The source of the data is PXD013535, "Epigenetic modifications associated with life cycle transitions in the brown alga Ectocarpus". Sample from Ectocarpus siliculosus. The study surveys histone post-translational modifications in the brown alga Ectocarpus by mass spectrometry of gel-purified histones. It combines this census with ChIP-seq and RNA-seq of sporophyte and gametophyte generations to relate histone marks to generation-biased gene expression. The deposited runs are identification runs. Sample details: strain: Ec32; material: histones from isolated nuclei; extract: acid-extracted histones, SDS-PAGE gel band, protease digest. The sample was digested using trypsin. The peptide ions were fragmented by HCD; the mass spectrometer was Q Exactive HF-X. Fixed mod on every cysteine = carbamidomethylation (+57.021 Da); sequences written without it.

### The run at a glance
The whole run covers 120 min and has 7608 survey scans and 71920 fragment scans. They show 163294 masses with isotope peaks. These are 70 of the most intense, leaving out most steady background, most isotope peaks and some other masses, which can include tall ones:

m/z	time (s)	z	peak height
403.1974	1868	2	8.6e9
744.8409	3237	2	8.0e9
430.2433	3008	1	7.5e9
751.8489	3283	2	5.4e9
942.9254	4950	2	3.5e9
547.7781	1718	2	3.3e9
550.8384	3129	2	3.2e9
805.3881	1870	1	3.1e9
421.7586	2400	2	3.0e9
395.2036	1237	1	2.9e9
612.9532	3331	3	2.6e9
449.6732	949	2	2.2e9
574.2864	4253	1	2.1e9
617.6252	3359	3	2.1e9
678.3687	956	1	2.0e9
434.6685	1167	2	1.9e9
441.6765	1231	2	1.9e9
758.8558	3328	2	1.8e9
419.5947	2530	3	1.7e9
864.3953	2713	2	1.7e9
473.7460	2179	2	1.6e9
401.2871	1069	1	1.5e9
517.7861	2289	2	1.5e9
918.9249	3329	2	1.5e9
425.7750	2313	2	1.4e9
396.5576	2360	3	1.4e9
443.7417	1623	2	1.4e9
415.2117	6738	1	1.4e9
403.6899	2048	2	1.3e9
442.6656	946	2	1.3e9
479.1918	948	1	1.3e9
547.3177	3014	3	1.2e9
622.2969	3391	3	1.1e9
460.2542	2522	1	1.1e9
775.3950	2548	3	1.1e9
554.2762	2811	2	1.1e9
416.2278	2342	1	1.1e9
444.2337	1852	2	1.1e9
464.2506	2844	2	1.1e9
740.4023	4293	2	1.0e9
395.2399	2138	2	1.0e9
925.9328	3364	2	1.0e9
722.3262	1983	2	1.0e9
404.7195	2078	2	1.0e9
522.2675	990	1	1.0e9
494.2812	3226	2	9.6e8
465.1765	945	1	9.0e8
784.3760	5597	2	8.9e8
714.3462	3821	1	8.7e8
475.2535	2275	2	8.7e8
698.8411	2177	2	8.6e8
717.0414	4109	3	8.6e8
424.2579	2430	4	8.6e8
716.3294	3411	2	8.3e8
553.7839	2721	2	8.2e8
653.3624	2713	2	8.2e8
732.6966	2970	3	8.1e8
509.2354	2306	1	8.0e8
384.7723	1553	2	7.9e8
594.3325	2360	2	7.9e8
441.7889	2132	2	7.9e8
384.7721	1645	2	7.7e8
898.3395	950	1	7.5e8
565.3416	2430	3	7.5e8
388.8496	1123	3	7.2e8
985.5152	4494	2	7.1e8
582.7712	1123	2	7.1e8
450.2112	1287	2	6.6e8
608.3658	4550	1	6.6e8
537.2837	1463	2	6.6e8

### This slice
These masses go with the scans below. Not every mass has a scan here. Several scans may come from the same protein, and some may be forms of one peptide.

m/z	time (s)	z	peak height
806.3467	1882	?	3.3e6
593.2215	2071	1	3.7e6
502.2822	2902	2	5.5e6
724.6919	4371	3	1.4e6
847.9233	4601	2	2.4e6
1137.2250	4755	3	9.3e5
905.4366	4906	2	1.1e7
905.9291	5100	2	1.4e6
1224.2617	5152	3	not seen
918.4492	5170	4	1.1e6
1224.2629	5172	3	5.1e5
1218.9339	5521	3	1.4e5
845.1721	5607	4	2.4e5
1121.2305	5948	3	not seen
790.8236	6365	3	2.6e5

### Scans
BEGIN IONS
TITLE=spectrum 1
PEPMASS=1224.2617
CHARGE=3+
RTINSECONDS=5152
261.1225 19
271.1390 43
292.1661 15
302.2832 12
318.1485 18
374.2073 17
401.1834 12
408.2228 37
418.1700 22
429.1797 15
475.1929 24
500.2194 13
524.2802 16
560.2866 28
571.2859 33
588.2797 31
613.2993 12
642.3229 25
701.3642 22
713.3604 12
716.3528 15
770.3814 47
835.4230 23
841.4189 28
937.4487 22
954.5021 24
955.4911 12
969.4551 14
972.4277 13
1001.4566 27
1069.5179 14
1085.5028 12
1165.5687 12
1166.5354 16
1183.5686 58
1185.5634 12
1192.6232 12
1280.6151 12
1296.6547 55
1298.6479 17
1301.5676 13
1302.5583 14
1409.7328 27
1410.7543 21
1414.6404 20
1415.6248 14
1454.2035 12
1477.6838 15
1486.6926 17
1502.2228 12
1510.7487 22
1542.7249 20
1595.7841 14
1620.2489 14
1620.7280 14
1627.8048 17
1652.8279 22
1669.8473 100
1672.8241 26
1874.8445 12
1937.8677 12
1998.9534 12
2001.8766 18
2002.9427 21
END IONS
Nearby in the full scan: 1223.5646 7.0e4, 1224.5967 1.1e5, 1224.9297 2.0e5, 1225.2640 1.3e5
Interpretation: AAQM(+15.99)GILAM(+31.99)MVHEQLSNQPYIINDLAGAAYKFN
Confidence: low
Also possible: AAQM(+15.99)GILAMM(+31.99)VHEQLSNQPYIINDLAGAAYKFN, low
From: Light harvesting complex protein (LHCP6, D7FNP8)
Ion assignments (first sequence):
- y(15), 1669.8473
- y(11), 1183.5686
- y(12), 1296.6547
- y(7), 770.3814
- b(3), 271.1390
- y(3), 408.2228
- y(4), 571.2859
- b(6), 588.2797
- a(6), 560.2866
- y(8), 841.4189
- b(18)^2, 1001.4566
- y(13), 1409.7328
- y(5), 642.3229
- y(9), 954.5021
- b(5), 475.1929
- y(15)^2, 835.4230
- y(15)-17, 1652.8279
- b(4), 418.1700
- b(7), 701.3642
- int. PY, 261.1225
- int. M(+15.99)GI, 318.1485
- int. PYI, 374.2073
- y(11)-17, 1166.5354
- b(6)-64, 524.2802
- int. YK, 292.1661
- y(10), 1069.5179
- y(6), 713.3604
- y(11)-18, 1165.5687

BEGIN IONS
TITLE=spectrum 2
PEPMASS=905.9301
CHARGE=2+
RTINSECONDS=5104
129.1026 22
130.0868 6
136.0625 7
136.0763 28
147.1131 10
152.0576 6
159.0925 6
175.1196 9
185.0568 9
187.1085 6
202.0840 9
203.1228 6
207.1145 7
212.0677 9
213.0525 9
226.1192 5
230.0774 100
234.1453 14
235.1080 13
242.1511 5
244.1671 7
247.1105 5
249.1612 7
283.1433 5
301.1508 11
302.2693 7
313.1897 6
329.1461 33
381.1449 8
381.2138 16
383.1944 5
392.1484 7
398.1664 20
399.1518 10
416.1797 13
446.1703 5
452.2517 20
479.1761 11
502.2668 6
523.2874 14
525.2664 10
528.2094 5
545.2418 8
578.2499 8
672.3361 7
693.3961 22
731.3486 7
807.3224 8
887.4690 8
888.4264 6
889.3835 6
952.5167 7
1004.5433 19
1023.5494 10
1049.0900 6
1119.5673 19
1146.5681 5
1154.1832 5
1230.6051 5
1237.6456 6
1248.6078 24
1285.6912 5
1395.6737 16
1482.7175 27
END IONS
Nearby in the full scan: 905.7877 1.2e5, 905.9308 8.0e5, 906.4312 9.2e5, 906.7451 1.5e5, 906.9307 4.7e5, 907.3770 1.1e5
Interpretation: DNVSFEDVPN(+0.98)GLAAFSK
Confidence: high
Also possible: none found
From: Light harvesting complex protein (LHCP6, D7FNP8)
Ion assignments:
- b(2), 230.0774
- b(3), 329.1461
- y(14), 1482.7175
- y(12), 1248.6078
- y(1)-18, 129.1026
- y(7), 693.3961
- b(4)-18, 398.1664
- y(4), 452.2517
- y(11), 1119.5673
- y(10), 1004.5433
- y(13), 1395.6737
- y(3), 381.2138
- y(5), 523.2874
- y(2), 234.1453
- int. SF, 235.1080
- b(4), 416.1797
- int. SFED, 479.1761
- a(3), 301.1508
- b(4)-17, 399.1518
- int. PN(+0.98)GLAA, 525.2664
- y(1), 147.1131
- a(2), 202.0840
- b(2)-18, 212.0677
- b(2)-17, 213.0525
- b(5)-18, 545.2418
- y(9)-18, 887.4690
- b(7), 807.3224
- int. FED, 392.1484
- int. SF-28, 207.1145
- int. VS, 187.1085
- int. GLAA, 313.1897
- y(1)-17, 130.0868
- int. GLA, 242.1511
- int. PN(+0.98)GL, 383.1944
- y(12)-18, 1230.6051

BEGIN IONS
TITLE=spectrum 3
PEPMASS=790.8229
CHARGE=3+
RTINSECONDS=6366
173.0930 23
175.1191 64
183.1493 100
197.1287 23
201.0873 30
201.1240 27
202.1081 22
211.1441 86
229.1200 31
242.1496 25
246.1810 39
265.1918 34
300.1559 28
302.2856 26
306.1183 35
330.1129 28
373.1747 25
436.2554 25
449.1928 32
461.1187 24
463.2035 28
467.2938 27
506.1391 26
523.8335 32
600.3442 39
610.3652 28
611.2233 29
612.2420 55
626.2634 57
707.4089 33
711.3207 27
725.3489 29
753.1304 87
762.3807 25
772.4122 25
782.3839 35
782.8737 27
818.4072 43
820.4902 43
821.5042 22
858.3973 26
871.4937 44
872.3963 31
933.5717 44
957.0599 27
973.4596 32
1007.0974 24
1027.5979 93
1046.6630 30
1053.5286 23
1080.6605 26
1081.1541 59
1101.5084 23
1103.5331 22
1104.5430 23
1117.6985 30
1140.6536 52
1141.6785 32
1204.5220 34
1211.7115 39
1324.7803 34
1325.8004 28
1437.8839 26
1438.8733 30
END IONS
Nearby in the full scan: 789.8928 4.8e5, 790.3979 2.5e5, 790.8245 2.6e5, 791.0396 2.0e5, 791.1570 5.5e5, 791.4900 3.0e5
Interpretation: IPPLGTLQIILAIGVHELFVVK
Confidence: fairly high
Also possible: none found
From: Light harvesting complex protein (LHCP6, D7FNP8)
Ion assignments:
- a(2), 183.1493
- y(9), 1027.5979
- y(21)^3, 753.1304
- b(2), 211.1441
- y(20)^2 M+1, 1081.1541
- y(7), 871.4937
- b(9), 933.5717
- b(8), 820.4902
- y(11), 1211.7115
- y(2), 246.1810
- y(12), 1324.7803
- b(10), 1046.6630
- y(13), 1437.8839
- y(20)^2, 1080.6605
- y(7)^2, 436.2554
- int. AIG, 242.1496

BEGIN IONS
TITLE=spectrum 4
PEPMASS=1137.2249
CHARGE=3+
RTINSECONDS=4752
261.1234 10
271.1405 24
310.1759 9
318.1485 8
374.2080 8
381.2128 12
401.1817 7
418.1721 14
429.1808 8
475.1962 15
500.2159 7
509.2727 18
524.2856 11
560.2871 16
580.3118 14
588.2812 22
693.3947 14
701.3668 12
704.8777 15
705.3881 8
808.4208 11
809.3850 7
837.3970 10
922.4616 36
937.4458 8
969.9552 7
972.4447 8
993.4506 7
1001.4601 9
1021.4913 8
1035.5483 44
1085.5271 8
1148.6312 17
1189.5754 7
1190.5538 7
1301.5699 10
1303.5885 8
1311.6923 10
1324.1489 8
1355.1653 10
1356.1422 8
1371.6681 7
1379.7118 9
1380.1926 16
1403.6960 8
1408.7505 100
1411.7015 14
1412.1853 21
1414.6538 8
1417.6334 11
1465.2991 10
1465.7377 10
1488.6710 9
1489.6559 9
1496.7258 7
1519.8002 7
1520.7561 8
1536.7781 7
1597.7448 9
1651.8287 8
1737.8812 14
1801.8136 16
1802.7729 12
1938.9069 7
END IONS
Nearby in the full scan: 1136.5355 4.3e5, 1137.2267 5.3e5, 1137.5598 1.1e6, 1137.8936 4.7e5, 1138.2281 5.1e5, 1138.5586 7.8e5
Interpretation: AAQM(+15.99)GILAM(+31.99)MVHEQLSNQPYIINDLAGAAYK
Confidence: low
Also possible: AAQM(+15.99)GILAMM(+31.99)VHEQLSNQPYIINDLAGAAYK, low
From: Light harvesting complex protein (LHCP6, D7FNP8)
Ion assignments (first sequence):
- y(13), 1408.7505
- y(10), 1035.5483
- y(9), 922.4616
- b(3), 271.1405
- b(6), 588.2812
- y(5), 509.2727
- y(11), 1148.6312
- a(6), 560.2871
- y(13)^2, 704.8777
- b(5), 475.1962
- b(4), 418.1721
- y(7), 693.3947
- y(6), 580.3118
- y(25)^2, 1411.7015
- y(16), 1737.8812
- b(7), 701.3668
- y(3), 381.2128
- y(8), 808.4208
- b(6)-64, 524.2856
- y(12), 1311.6923
- int. PY, 261.1234
- y(24)^2, 1355.1653
- b(18)^2, 1001.4601
- y(2), 310.1759
- int. PYI, 374.2080
- b(17)^2, 937.4458
- int. M(+15.99)GI, 318.1485

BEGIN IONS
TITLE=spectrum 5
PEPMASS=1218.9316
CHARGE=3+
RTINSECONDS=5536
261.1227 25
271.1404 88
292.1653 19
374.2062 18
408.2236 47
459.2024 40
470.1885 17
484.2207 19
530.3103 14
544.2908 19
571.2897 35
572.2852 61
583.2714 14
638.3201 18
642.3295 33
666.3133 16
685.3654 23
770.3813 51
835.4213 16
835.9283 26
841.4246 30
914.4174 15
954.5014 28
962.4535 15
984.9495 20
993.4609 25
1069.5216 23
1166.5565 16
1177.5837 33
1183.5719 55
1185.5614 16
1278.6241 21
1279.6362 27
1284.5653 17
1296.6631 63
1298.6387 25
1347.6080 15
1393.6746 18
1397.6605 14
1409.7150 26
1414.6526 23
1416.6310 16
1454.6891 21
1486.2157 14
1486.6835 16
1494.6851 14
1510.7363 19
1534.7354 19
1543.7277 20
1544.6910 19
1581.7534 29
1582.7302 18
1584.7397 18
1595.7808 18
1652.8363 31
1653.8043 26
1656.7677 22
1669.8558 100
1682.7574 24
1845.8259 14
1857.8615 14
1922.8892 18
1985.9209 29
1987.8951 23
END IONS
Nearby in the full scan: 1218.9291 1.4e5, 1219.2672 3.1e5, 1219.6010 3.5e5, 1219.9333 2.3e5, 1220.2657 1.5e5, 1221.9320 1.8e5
Interpretation: AAQMGILAM(+15.99)M(+15.99)VHEQLSNQPYIINDLAGAAYKFN
Confidence: high
Also possible: none found
From: Light harvesting complex protein (LHCP6, D7FNP8)
Ion assignments:
- y(15), 1669.8558
- b(3), 271.1404
- y(12), 1296.6631
- b(6), 572.2852
- y(11), 1183.5719
- y(7), 770.3813
- y(3), 408.2236
- b(5), 459.2024
- y(4), 571.2897
- y(5), 642.3295
- y(15)-17, 1652.8363
- y(8), 841.4246
- b(18), 1985.9209
- y(9), 954.5014
- y(12)-17, 1279.6362
- y(13), 1409.7150
- y(15)^2 M+1, 835.9283
- b(18)^2, 993.4609
- int. PY, 261.1227
- b(7), 685.3654
- y(10), 1069.5216
- b(15), 1656.7677
- y(12)-18, 1278.6241
- b(14), 1543.7277
- b(18)-17^2, 984.9495
- int. YK, 292.1653
- a(6), 544.2908
- int. PYI, 374.2062
- y(11)-17, 1166.5565
- y(15)^2, 835.4213
- b(17), 1857.8615
- b(13)-18, 1397.6605

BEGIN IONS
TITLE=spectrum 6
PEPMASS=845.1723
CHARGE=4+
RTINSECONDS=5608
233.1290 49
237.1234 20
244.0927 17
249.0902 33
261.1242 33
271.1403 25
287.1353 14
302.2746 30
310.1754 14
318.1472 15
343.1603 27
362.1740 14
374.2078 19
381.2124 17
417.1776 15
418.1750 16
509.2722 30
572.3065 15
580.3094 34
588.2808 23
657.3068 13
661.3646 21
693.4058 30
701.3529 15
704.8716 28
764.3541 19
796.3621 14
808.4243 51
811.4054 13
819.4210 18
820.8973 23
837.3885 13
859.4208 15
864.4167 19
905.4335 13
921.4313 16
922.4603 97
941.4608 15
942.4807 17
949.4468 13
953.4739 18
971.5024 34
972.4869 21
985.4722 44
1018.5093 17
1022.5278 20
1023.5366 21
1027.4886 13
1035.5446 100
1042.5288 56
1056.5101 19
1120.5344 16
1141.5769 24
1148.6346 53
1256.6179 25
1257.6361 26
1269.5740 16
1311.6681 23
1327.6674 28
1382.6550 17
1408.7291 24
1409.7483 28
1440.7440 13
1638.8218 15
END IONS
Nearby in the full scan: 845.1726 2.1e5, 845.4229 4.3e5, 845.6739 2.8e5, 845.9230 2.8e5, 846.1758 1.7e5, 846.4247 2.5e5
Interpretation: AAQM(+15.99)GILAMMVHEQLSNQPYIINDLAGAAYK
Confidence: high
Also possible: none found
From: Light harvesting complex protein (LHCP6, D7FNP8)
Ion assignments:
- y(10), 1035.5446
- y(9), 922.4603
- y(11), 1148.6346
- y(8), 808.4243
- int. PY-28, 233.1290
- b(18)^2, 985.4722
- y(6), 580.3094
- int. PY, 261.1242
- y(5), 509.2722
- y(13)^2, 704.8716
- int. IND, 343.1603
- b(3), 271.1403
- y(13), 1408.7291
- b(6), 588.2808
- b(15)^2, 820.8973
- int. PYI, 374.2078
- b(16)^2, 864.4167
- b(14)^2, 764.3541
- y(3), 381.2124
- y(10)-17, 1018.5093
- b(4), 418.1750
- b(17)^2, 921.4313
- b(7), 701.3529
- int. M(+15.99)GI, 318.1472
- y(2), 310.1754
- y(9)-17, 905.4335

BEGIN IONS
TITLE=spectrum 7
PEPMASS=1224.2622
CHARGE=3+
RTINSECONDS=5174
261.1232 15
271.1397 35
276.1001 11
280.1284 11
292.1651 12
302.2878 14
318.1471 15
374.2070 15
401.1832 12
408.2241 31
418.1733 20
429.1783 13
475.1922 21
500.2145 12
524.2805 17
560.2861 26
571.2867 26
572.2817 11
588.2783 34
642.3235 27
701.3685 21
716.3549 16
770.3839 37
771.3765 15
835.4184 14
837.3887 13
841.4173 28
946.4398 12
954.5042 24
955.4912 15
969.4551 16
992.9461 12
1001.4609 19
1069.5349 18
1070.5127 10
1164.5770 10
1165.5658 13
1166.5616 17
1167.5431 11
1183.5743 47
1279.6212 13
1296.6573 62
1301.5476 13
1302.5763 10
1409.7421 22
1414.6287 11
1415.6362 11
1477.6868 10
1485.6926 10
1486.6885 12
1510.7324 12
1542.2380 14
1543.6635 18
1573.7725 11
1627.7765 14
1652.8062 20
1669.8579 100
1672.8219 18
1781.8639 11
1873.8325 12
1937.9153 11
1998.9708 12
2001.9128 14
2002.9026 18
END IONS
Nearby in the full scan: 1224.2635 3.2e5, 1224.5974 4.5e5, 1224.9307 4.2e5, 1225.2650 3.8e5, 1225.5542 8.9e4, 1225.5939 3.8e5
Interpretation: AAQM(+15.99)GILAM(+31.99)MVHEQLSNQPYIINDLAGAAYKFN
Confidence: low
Also possible: AAQM(+15.99)GILAMM(+31.99)VHEQLSNQPYIINDLAGAAYKFN, low
From: Light harvesting complex protein (LHCP6, D7FNP8)
Ion assignments (first sequence):
- y(15), 1669.8579
- y(12), 1296.6573
- y(11), 1183.5743
- y(7), 770.3839
- b(3), 271.1397
- b(6), 588.2783
- y(3), 408.2241
- y(8), 841.4173
- y(5), 642.3235
- a(6), 560.2861
- y(4), 571.2867
- y(9), 954.5042
- y(13), 1409.7421
- b(7), 701.3685
- b(5), 475.1922
- b(4), 418.1733
- y(15)-17, 1652.8062
- b(18)^2, 1001.4609
- b(18) M+1, 2002.9026
- y(10), 1069.5349
- y(11)-17, 1166.5616
- b(6)-64, 524.2805
- int. PYIIND, 716.3549
- int. PYI, 374.2070
- int. PY, 261.1232
- int. M(+15.99)GI, 318.1471
- y(15)^2, 835.4184
- y(27)^2, 1542.2380
- b(18), 2001.9128
- y(11)-18, 1165.5658
- y(12)-17, 1279.6212
- int. YK, 292.1651
- y(18), 1998.9708
- b(18)-17^2, 992.9461
- b(17), 1873.8325
- b(13)-17 M+1, 1415.6362
- b(18)-64, 1937.9153
- int. QM(+15.99), 276.1001
- b(13)-17, 1414.6287
- y(2), 280.1284
- y(26)^2, 1485.6926

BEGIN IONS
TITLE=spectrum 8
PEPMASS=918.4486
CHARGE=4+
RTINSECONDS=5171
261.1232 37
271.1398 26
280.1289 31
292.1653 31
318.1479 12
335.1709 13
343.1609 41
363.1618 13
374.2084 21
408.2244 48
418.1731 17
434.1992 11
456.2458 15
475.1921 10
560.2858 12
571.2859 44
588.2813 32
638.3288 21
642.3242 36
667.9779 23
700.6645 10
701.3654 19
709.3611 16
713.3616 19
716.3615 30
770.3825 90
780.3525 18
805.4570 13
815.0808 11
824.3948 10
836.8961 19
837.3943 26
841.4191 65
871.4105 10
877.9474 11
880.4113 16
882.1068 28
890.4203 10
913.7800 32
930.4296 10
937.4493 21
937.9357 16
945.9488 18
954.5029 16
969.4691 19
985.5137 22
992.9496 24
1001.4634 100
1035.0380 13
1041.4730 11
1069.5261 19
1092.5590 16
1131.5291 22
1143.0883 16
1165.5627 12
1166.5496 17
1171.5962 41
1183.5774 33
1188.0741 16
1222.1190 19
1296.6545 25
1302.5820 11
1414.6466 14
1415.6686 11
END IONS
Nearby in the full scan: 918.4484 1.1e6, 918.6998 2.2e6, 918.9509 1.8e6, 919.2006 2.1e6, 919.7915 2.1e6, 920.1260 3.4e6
Against scan 5, this peptide measures about 15.99 Da heavier. Recurring here: scan 5's y(4), y(5), y(7), y(8), y(9), y(10), y(11) and y(12). Shifted by that mass, divided by the ion's charge: that scan's b(5) to 475.1921, b(6) to 588.2813, b(7) to 701.3654, b(18)^2 to 1001.4634.
Interpretation: AAQM(+15.99)GILAMM(+31.99)VHEQLSNQPYIINDLAGAAYKFN
Confidence: low
Also possible: AAQM(+15.99)GILAM(+31.99)MVHEQLSNQPYIINDLAGAAYKFN, very low
From: Light harvesting complex protein (LHCP6, D7FNP8)
Ion assignments (first sequence):
- b(18)^2, 1001.4634
- y(7), 770.3825
- y(8), 841.4191
- y(3), 408.2244
- y(4), 571.2859
- int. IND, 343.1609
- int. PY, 261.1232
- y(5), 642.3242
- y(11), 1183.5774
- b(6), 588.2813
- y(2), 280.1289
- int. YK, 292.1653
- int. PYIIND, 716.3615
- b(3), 271.1398
- b(15)^2 M+1, 837.3943
- y(12), 1296.6545
- b(18)-17^2, 992.9496
- b(20)^2, 1131.5291
- int. PYI, 374.2084
- b(7), 701.3654
- b(15)^2, 836.8961
- y(10), 1069.5261
- y(6), 713.3616
- b(14)^2, 780.3525
- y(11)-17, 1166.5496
- b(4), 418.1731
- b(21)^2, 1188.0741
- y(9), 954.5029
- b(16)^2, 880.4113
- int. IIND, 456.2458
- a(6), 560.2858
- int. M(+15.99)GI, 318.1479
- b(25)^2, 1415.6686
- b(19)-17^2, 1041.4730
- b(16)-18^2, 871.4105
- y(8)-17, 824.3948
- b(5), 475.1921

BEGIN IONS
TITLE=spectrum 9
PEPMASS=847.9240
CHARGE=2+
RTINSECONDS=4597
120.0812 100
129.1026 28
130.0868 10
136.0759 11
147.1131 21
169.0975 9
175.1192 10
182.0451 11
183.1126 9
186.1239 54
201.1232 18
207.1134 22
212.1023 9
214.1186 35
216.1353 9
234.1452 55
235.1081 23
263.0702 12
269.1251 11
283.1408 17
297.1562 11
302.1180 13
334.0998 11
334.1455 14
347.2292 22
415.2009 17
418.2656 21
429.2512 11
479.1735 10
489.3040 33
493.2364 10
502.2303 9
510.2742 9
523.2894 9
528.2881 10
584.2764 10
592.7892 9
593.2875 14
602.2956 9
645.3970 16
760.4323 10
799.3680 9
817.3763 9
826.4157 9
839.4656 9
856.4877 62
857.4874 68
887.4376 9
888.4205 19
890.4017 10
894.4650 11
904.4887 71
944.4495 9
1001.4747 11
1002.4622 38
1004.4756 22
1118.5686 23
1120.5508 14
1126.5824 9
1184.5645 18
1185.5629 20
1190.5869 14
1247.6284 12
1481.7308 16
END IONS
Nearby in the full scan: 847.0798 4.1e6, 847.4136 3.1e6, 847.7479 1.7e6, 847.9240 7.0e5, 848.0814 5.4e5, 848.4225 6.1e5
Against scan 2, this peptide measures about 116.01 Da lighter. Shared peaks include scan 2's y(1), y(2) and y(5).
Interpretation: NVSFEDVPNGLAAFSK
Confidence: high
Also possible: none found
From: Light harvesting complex protein (LHCP6, D7FNP8)
Ion assignments:
- immonium F, 120.0812
- y(9), 904.4887
- y(2), 234.1452
- a(2), 186.1239
- b(9), 1002.4622
- b(2), 214.1186
- y(1)-18, 129.1026
- y(1), 147.1131
- b(8), 888.4205
- b(3)-18, 283.1408
- y(14), 1481.7308
- y(12), 1247.6284
- int. PNG, 269.1251
- y(1)-17, 130.0868
- y(2)-18, 216.1353
- y(5), 523.2894

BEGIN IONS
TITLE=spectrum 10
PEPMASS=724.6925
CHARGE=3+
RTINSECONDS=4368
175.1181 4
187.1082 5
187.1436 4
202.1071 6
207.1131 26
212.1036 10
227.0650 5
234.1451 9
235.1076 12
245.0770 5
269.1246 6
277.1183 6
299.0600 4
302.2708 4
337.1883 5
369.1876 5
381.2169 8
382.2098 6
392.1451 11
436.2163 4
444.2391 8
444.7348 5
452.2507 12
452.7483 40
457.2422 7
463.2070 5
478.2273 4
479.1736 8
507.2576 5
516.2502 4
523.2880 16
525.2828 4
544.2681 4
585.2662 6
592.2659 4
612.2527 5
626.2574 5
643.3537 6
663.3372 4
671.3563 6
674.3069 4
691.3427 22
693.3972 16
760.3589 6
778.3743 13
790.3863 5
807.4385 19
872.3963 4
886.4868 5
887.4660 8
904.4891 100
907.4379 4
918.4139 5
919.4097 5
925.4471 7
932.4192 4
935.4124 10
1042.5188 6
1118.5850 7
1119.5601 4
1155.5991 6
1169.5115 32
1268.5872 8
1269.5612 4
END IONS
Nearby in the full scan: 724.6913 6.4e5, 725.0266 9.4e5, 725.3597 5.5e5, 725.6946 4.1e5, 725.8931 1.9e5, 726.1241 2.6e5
Against scan 9, the neutral mass is about 477.22 Da heavier. The peaks in common include that scan's y(2), y(5) and y(9). Moved by the same mass: scan 9's b(2) to 691.3427 (b(6) here).
Interpretation: SFKDNVSFEDVPNGLAAFSK
Confidence: high
Also possible: none found
From: Light harvesting complex protein (LHCP6, D7FNP8)
Ion assignments:
- y(9), 904.4891
- y(9)^2, 452.7483
- b(10), 1169.5115
- a(2), 207.1131
- b(6), 691.3427
- y(8), 807.4385
- y(7), 693.3972
- y(5), 523.2880
- b(7), 778.3743
- b(2), 235.1076
- y(4), 452.2507
- int. FED, 392.1451
- int. PN, 212.1036
- y(2), 234.1451
- y(9)-17^2, 444.2391
- b(11), 1268.5872
- y(3), 381.2169
- y(9)-17, 887.4660
- b(8), 925.4471
- int. KDNV, 457.2422
- y(11), 1118.5850
- int. PNGL, 382.2098
- b(7)-18, 760.3589
- int. FE, 277.1183
- b(10)^2, 585.2662
- int. PNG, 269.1246
- y(9)-18, 886.4868
- int. VS, 187.1082
- int. ED, 245.0770
- int. ED-18, 227.0650
- b(8)-18, 907.4379
- b(4), 478.2273

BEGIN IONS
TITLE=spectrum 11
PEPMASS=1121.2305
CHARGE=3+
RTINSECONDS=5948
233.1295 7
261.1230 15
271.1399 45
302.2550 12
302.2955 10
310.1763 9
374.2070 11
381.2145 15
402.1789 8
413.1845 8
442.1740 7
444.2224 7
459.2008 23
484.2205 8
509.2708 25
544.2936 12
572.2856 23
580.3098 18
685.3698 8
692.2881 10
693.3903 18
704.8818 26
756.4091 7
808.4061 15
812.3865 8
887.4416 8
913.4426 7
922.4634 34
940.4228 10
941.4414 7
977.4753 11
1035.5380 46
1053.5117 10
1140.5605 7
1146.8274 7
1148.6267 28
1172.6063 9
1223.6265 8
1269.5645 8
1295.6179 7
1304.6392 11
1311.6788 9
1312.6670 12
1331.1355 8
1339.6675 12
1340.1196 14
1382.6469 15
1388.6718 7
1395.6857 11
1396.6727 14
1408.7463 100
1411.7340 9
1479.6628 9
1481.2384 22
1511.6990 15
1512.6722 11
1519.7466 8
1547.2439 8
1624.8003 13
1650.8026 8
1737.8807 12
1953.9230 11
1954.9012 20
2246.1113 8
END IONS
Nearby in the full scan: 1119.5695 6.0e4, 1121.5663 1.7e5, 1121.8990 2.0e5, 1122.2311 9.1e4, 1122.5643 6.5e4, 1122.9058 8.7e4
Compared with scan 6, this peptide measures about 15.99 Da lighter. Recurring here: that scan's y(5), y(6), y(8), y(9), y(10), y(11), y(13) and y(13)^2. Shifted by that mass, divided by the ion's charge: scan 6's b(4) to 402.1789, b(6) to 572.2856, b(7) to 685.3698, b(17)^2 to 913.4426, b(18)^2 to 977.4753.
Interpretation: AAQMGILAMMVHEQLSNQPYIINDLAGAAYK
Confidence: high
Also possible: none found
From: Light harvesting complex protein (LHCP6, D7FNP8)
Ion assignments:
- y(13), 1408.7463
- y(10), 1035.5380
- b(3), 271.1399
- y(9), 922.4634
- y(11), 1148.6267
- y(13)^2, 704.8818
- y(5), 509.2708
- b(6), 572.2856
- b(5), 459.2008
- y(6), 580.3098
- y(7), 693.3903
- y(3), 381.2145
- int. PY, 261.1230
- b(14), 1511.6990
- y(8), 808.4061
- b(15), 1624.8003
- y(16), 1737.8807
- a(6), 544.2936
- b(18)^2, 977.4753
- y(25)^2, 1395.6857
- b(18), 1953.9230
- int. PYI, 374.2070
- y(2), 310.1763
- y(12), 1311.6788
- y(21)^2, 1172.6063
- b(4), 402.1789
- b(9), 887.4416
- b(7), 685.3698
- b(8), 756.4091
- int. PY-28, 233.1295
- b(5)-17, 442.1740
- b(17)^2, 913.4426

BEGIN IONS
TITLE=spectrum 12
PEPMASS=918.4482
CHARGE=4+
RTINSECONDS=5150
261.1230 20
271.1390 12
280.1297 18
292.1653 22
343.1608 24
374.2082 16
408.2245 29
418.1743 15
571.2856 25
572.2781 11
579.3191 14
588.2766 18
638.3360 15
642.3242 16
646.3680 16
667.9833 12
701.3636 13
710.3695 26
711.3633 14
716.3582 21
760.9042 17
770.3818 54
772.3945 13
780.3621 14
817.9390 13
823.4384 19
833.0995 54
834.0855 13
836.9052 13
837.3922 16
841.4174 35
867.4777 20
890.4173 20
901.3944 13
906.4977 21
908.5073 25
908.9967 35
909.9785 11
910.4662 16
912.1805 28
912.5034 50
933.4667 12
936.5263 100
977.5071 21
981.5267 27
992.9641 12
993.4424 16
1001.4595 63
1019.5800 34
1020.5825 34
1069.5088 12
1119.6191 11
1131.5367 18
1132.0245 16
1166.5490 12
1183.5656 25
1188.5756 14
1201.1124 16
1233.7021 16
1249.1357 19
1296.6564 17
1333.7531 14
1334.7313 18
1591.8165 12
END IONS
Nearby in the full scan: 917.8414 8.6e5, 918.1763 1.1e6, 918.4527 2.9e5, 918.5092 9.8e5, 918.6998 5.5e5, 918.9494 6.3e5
Relative to scan 5, the neutral mass is about 15.99 Da heavier. The peaks in common include that scan's b(3), y(3), y(4), y(5), y(7), y(8), y(11) and y(12). Shifted by that mass, divided by the ion's charge: scan 5's b(6) to 588.2766, b(7) to 701.3636, b(18)^2 to 1001.4595.
Interpretation: AAQM(+15.99)GILAMM(+31.99)VHEQLSNQPYIINDLAGAAYKFN
Confidence: low
Also possible: AAQM(+15.99)GILAM(+31.99)MVHEQLSNQPYIINDLAGAAYKFN, very low
From: Light harvesting complex protein (LHCP6, D7FNP8)
Ion assignments (first sequence):
- b(18)^2, 1001.4595
- y(7), 770.3818
- y(8), 841.4174
- y(3), 408.2245
- y(11), 1183.5656
- y(4), 571.2856
- int. IND, 343.1608
- int. PYIIND, 716.3582
- b(6), 588.2766
- y(2), 280.1297
- y(12), 1296.6564
- y(5), 642.3242
- int. PYI, 374.2082
- b(4), 418.1743
- b(14)^2, 780.3621
- b(8), 772.3945
- b(7), 701.3636
- b(15)^2, 836.9052
- b(3), 271.1390
- y(11)-17, 1166.5490

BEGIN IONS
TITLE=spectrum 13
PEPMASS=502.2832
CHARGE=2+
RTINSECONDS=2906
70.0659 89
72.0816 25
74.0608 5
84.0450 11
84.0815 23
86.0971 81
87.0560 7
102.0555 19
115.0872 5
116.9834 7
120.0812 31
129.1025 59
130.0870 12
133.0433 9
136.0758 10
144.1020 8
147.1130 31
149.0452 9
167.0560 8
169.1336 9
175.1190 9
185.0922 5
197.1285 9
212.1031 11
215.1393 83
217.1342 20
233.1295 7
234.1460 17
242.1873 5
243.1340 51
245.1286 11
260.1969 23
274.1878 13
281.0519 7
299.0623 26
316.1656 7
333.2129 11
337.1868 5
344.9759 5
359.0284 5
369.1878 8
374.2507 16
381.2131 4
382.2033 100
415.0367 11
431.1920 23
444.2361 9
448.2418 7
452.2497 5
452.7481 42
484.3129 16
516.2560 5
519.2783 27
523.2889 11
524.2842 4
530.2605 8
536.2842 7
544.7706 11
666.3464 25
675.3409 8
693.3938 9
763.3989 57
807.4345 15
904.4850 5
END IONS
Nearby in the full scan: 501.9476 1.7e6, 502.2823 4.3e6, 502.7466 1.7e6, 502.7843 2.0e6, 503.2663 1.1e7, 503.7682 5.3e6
Relative to scan 9, the neutral mass is about 691.28 Da lighter. The peaks in common include that scan's y(1), y(2), y(5) and y(9).
Interpretation: VPNGLAAFSK
Confidence: high
Also possible: none found
From: Light harvesting complex protein (LHCP6, D7FNP8)
Ion assignments:
- immonium P, 70.0659
- immonium L/I, 86.0971
- y(1)-18, 129.1025
- y(9)^2, 452.7481
- y(1), 147.1130
- immonium F, 120.0812
- immonium V, 72.0816
- immonium K-17, 84.0815
- y(2), 234.1460
- y(8), 807.4345
- y(1)-17, 130.0870
- y(5), 523.2889
- a(2), 169.1336
- y(9)-17^2, 444.2361
- y(7), 693.3938
- b(2), 197.1285
- immonium N, 87.0560
- y(4), 452.2497
- y(9), 904.4850
- y(3), 381.2131
- int. PNGLAA, 524.2842

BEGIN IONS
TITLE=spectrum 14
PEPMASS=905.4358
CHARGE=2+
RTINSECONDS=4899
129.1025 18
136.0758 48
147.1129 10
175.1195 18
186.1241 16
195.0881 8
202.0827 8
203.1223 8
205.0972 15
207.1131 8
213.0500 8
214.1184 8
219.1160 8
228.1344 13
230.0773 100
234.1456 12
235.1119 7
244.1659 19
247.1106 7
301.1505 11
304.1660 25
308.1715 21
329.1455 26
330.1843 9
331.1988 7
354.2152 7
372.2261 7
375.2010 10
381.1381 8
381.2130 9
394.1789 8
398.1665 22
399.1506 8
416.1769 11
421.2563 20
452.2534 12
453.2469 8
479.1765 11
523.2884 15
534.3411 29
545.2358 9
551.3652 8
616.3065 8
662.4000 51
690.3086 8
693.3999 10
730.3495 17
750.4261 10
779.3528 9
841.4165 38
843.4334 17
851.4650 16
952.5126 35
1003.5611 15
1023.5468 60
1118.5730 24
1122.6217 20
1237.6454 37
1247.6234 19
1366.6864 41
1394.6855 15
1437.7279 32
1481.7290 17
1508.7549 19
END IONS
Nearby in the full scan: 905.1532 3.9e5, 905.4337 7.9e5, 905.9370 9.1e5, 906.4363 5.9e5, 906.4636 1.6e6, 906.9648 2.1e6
Against scan 2, the neutral mass is about 0.99 Da lighter. Recurring here: scan 2's b(3), b(4), y(1), y(2), y(3), y(4), y(5) and y(7). Shifted by that mass: that scan's y(10) to 1003.5611, y(11) to 1118.5730, y(12) to 1247.6234, y(13) to 1394.6855, y(14) to 1481.7290.
Interpretation: DNVSFEDVPNGLAAFSK
Confidence: high
Also possible: none found
From: Light harvesting complex protein (LHCP6, D7FNP8)
Ion assignments:
- b(2), 230.0773
- b(3), 329.1455
- y(11), 1118.5730
- b(4)-18, 398.1665
- y(12), 1247.6234
- y(1)-18, 129.1025
- y(14), 1481.7290
- y(13), 1394.6855
- y(5), 523.2884
- y(10), 1003.5611
- y(4), 452.2534
- y(2), 234.1456
- b(4), 416.1769
- int. SFED, 479.1765
- a(3), 301.1505
- y(1), 147.1129
- y(7), 693.3999
- y(3), 381.2130
- b(5)-18, 545.2358
- a(2), 202.0827
- b(4)-17, 399.1506
- int. PNGLA, 453.2469
- b(2)-17, 213.0500

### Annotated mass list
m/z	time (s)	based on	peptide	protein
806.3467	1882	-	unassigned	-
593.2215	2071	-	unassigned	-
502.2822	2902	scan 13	VPNGLAAFSK	LHCP6
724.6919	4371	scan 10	SFKDNVSFEDVPNGLAAFSK	LHCP6
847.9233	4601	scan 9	NVSFEDVPNGLAAFSK	LHCP6
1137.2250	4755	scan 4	AAQM(+15.99)GILAM(+31.99)MVHEQLSNQPYIINDLAGAAYK (site uncertain)	LHCP6
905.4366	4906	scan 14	DNVSFEDVPNGLAAFSK	LHCP6
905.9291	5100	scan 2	DNVSFEDVPN(+0.98)GLAAFSK	LHCP6
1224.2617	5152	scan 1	AAQM(+15.99)GILAM(+31.99)MVHEQLSNQPYIINDLAGAAYKFN (site uncertain)	LHCP6
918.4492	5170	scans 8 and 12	AAQM(+15.99)GILAMM(+31.99)VHEQLSNQPYIINDLAGAAYKFN (site uncertain)	LHCP6
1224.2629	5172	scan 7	AAQM(+15.99)GILAM(+31.99)MVHEQLSNQPYIINDLAGAAYKFN (site uncertain)	LHCP6
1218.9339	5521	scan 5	AAQMGILAM(+15.99)M(+15.99)VHEQLSNQPYIINDLAGAAYKFN	LHCP6
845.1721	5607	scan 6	AAQM(+15.99)GILAMMVHEQLSNQPYIINDLAGAAYK	LHCP6
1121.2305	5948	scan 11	AAQMGILAMMVHEQLSNQPYIINDLAGAAYK	LHCP6
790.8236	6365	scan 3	IPPLGTLQIILAIGVHELFVVK	LHCP6

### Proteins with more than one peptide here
- Scans 1, 2, 3, 4, 5, 6, 7, 8, 9, 10, 11, 12, 13 and 14: 7 peptides of Light harvesting complex protein (LHCP6, D7FNP8). These scans cover residues 64-105 and 147-179 of its 179 residues.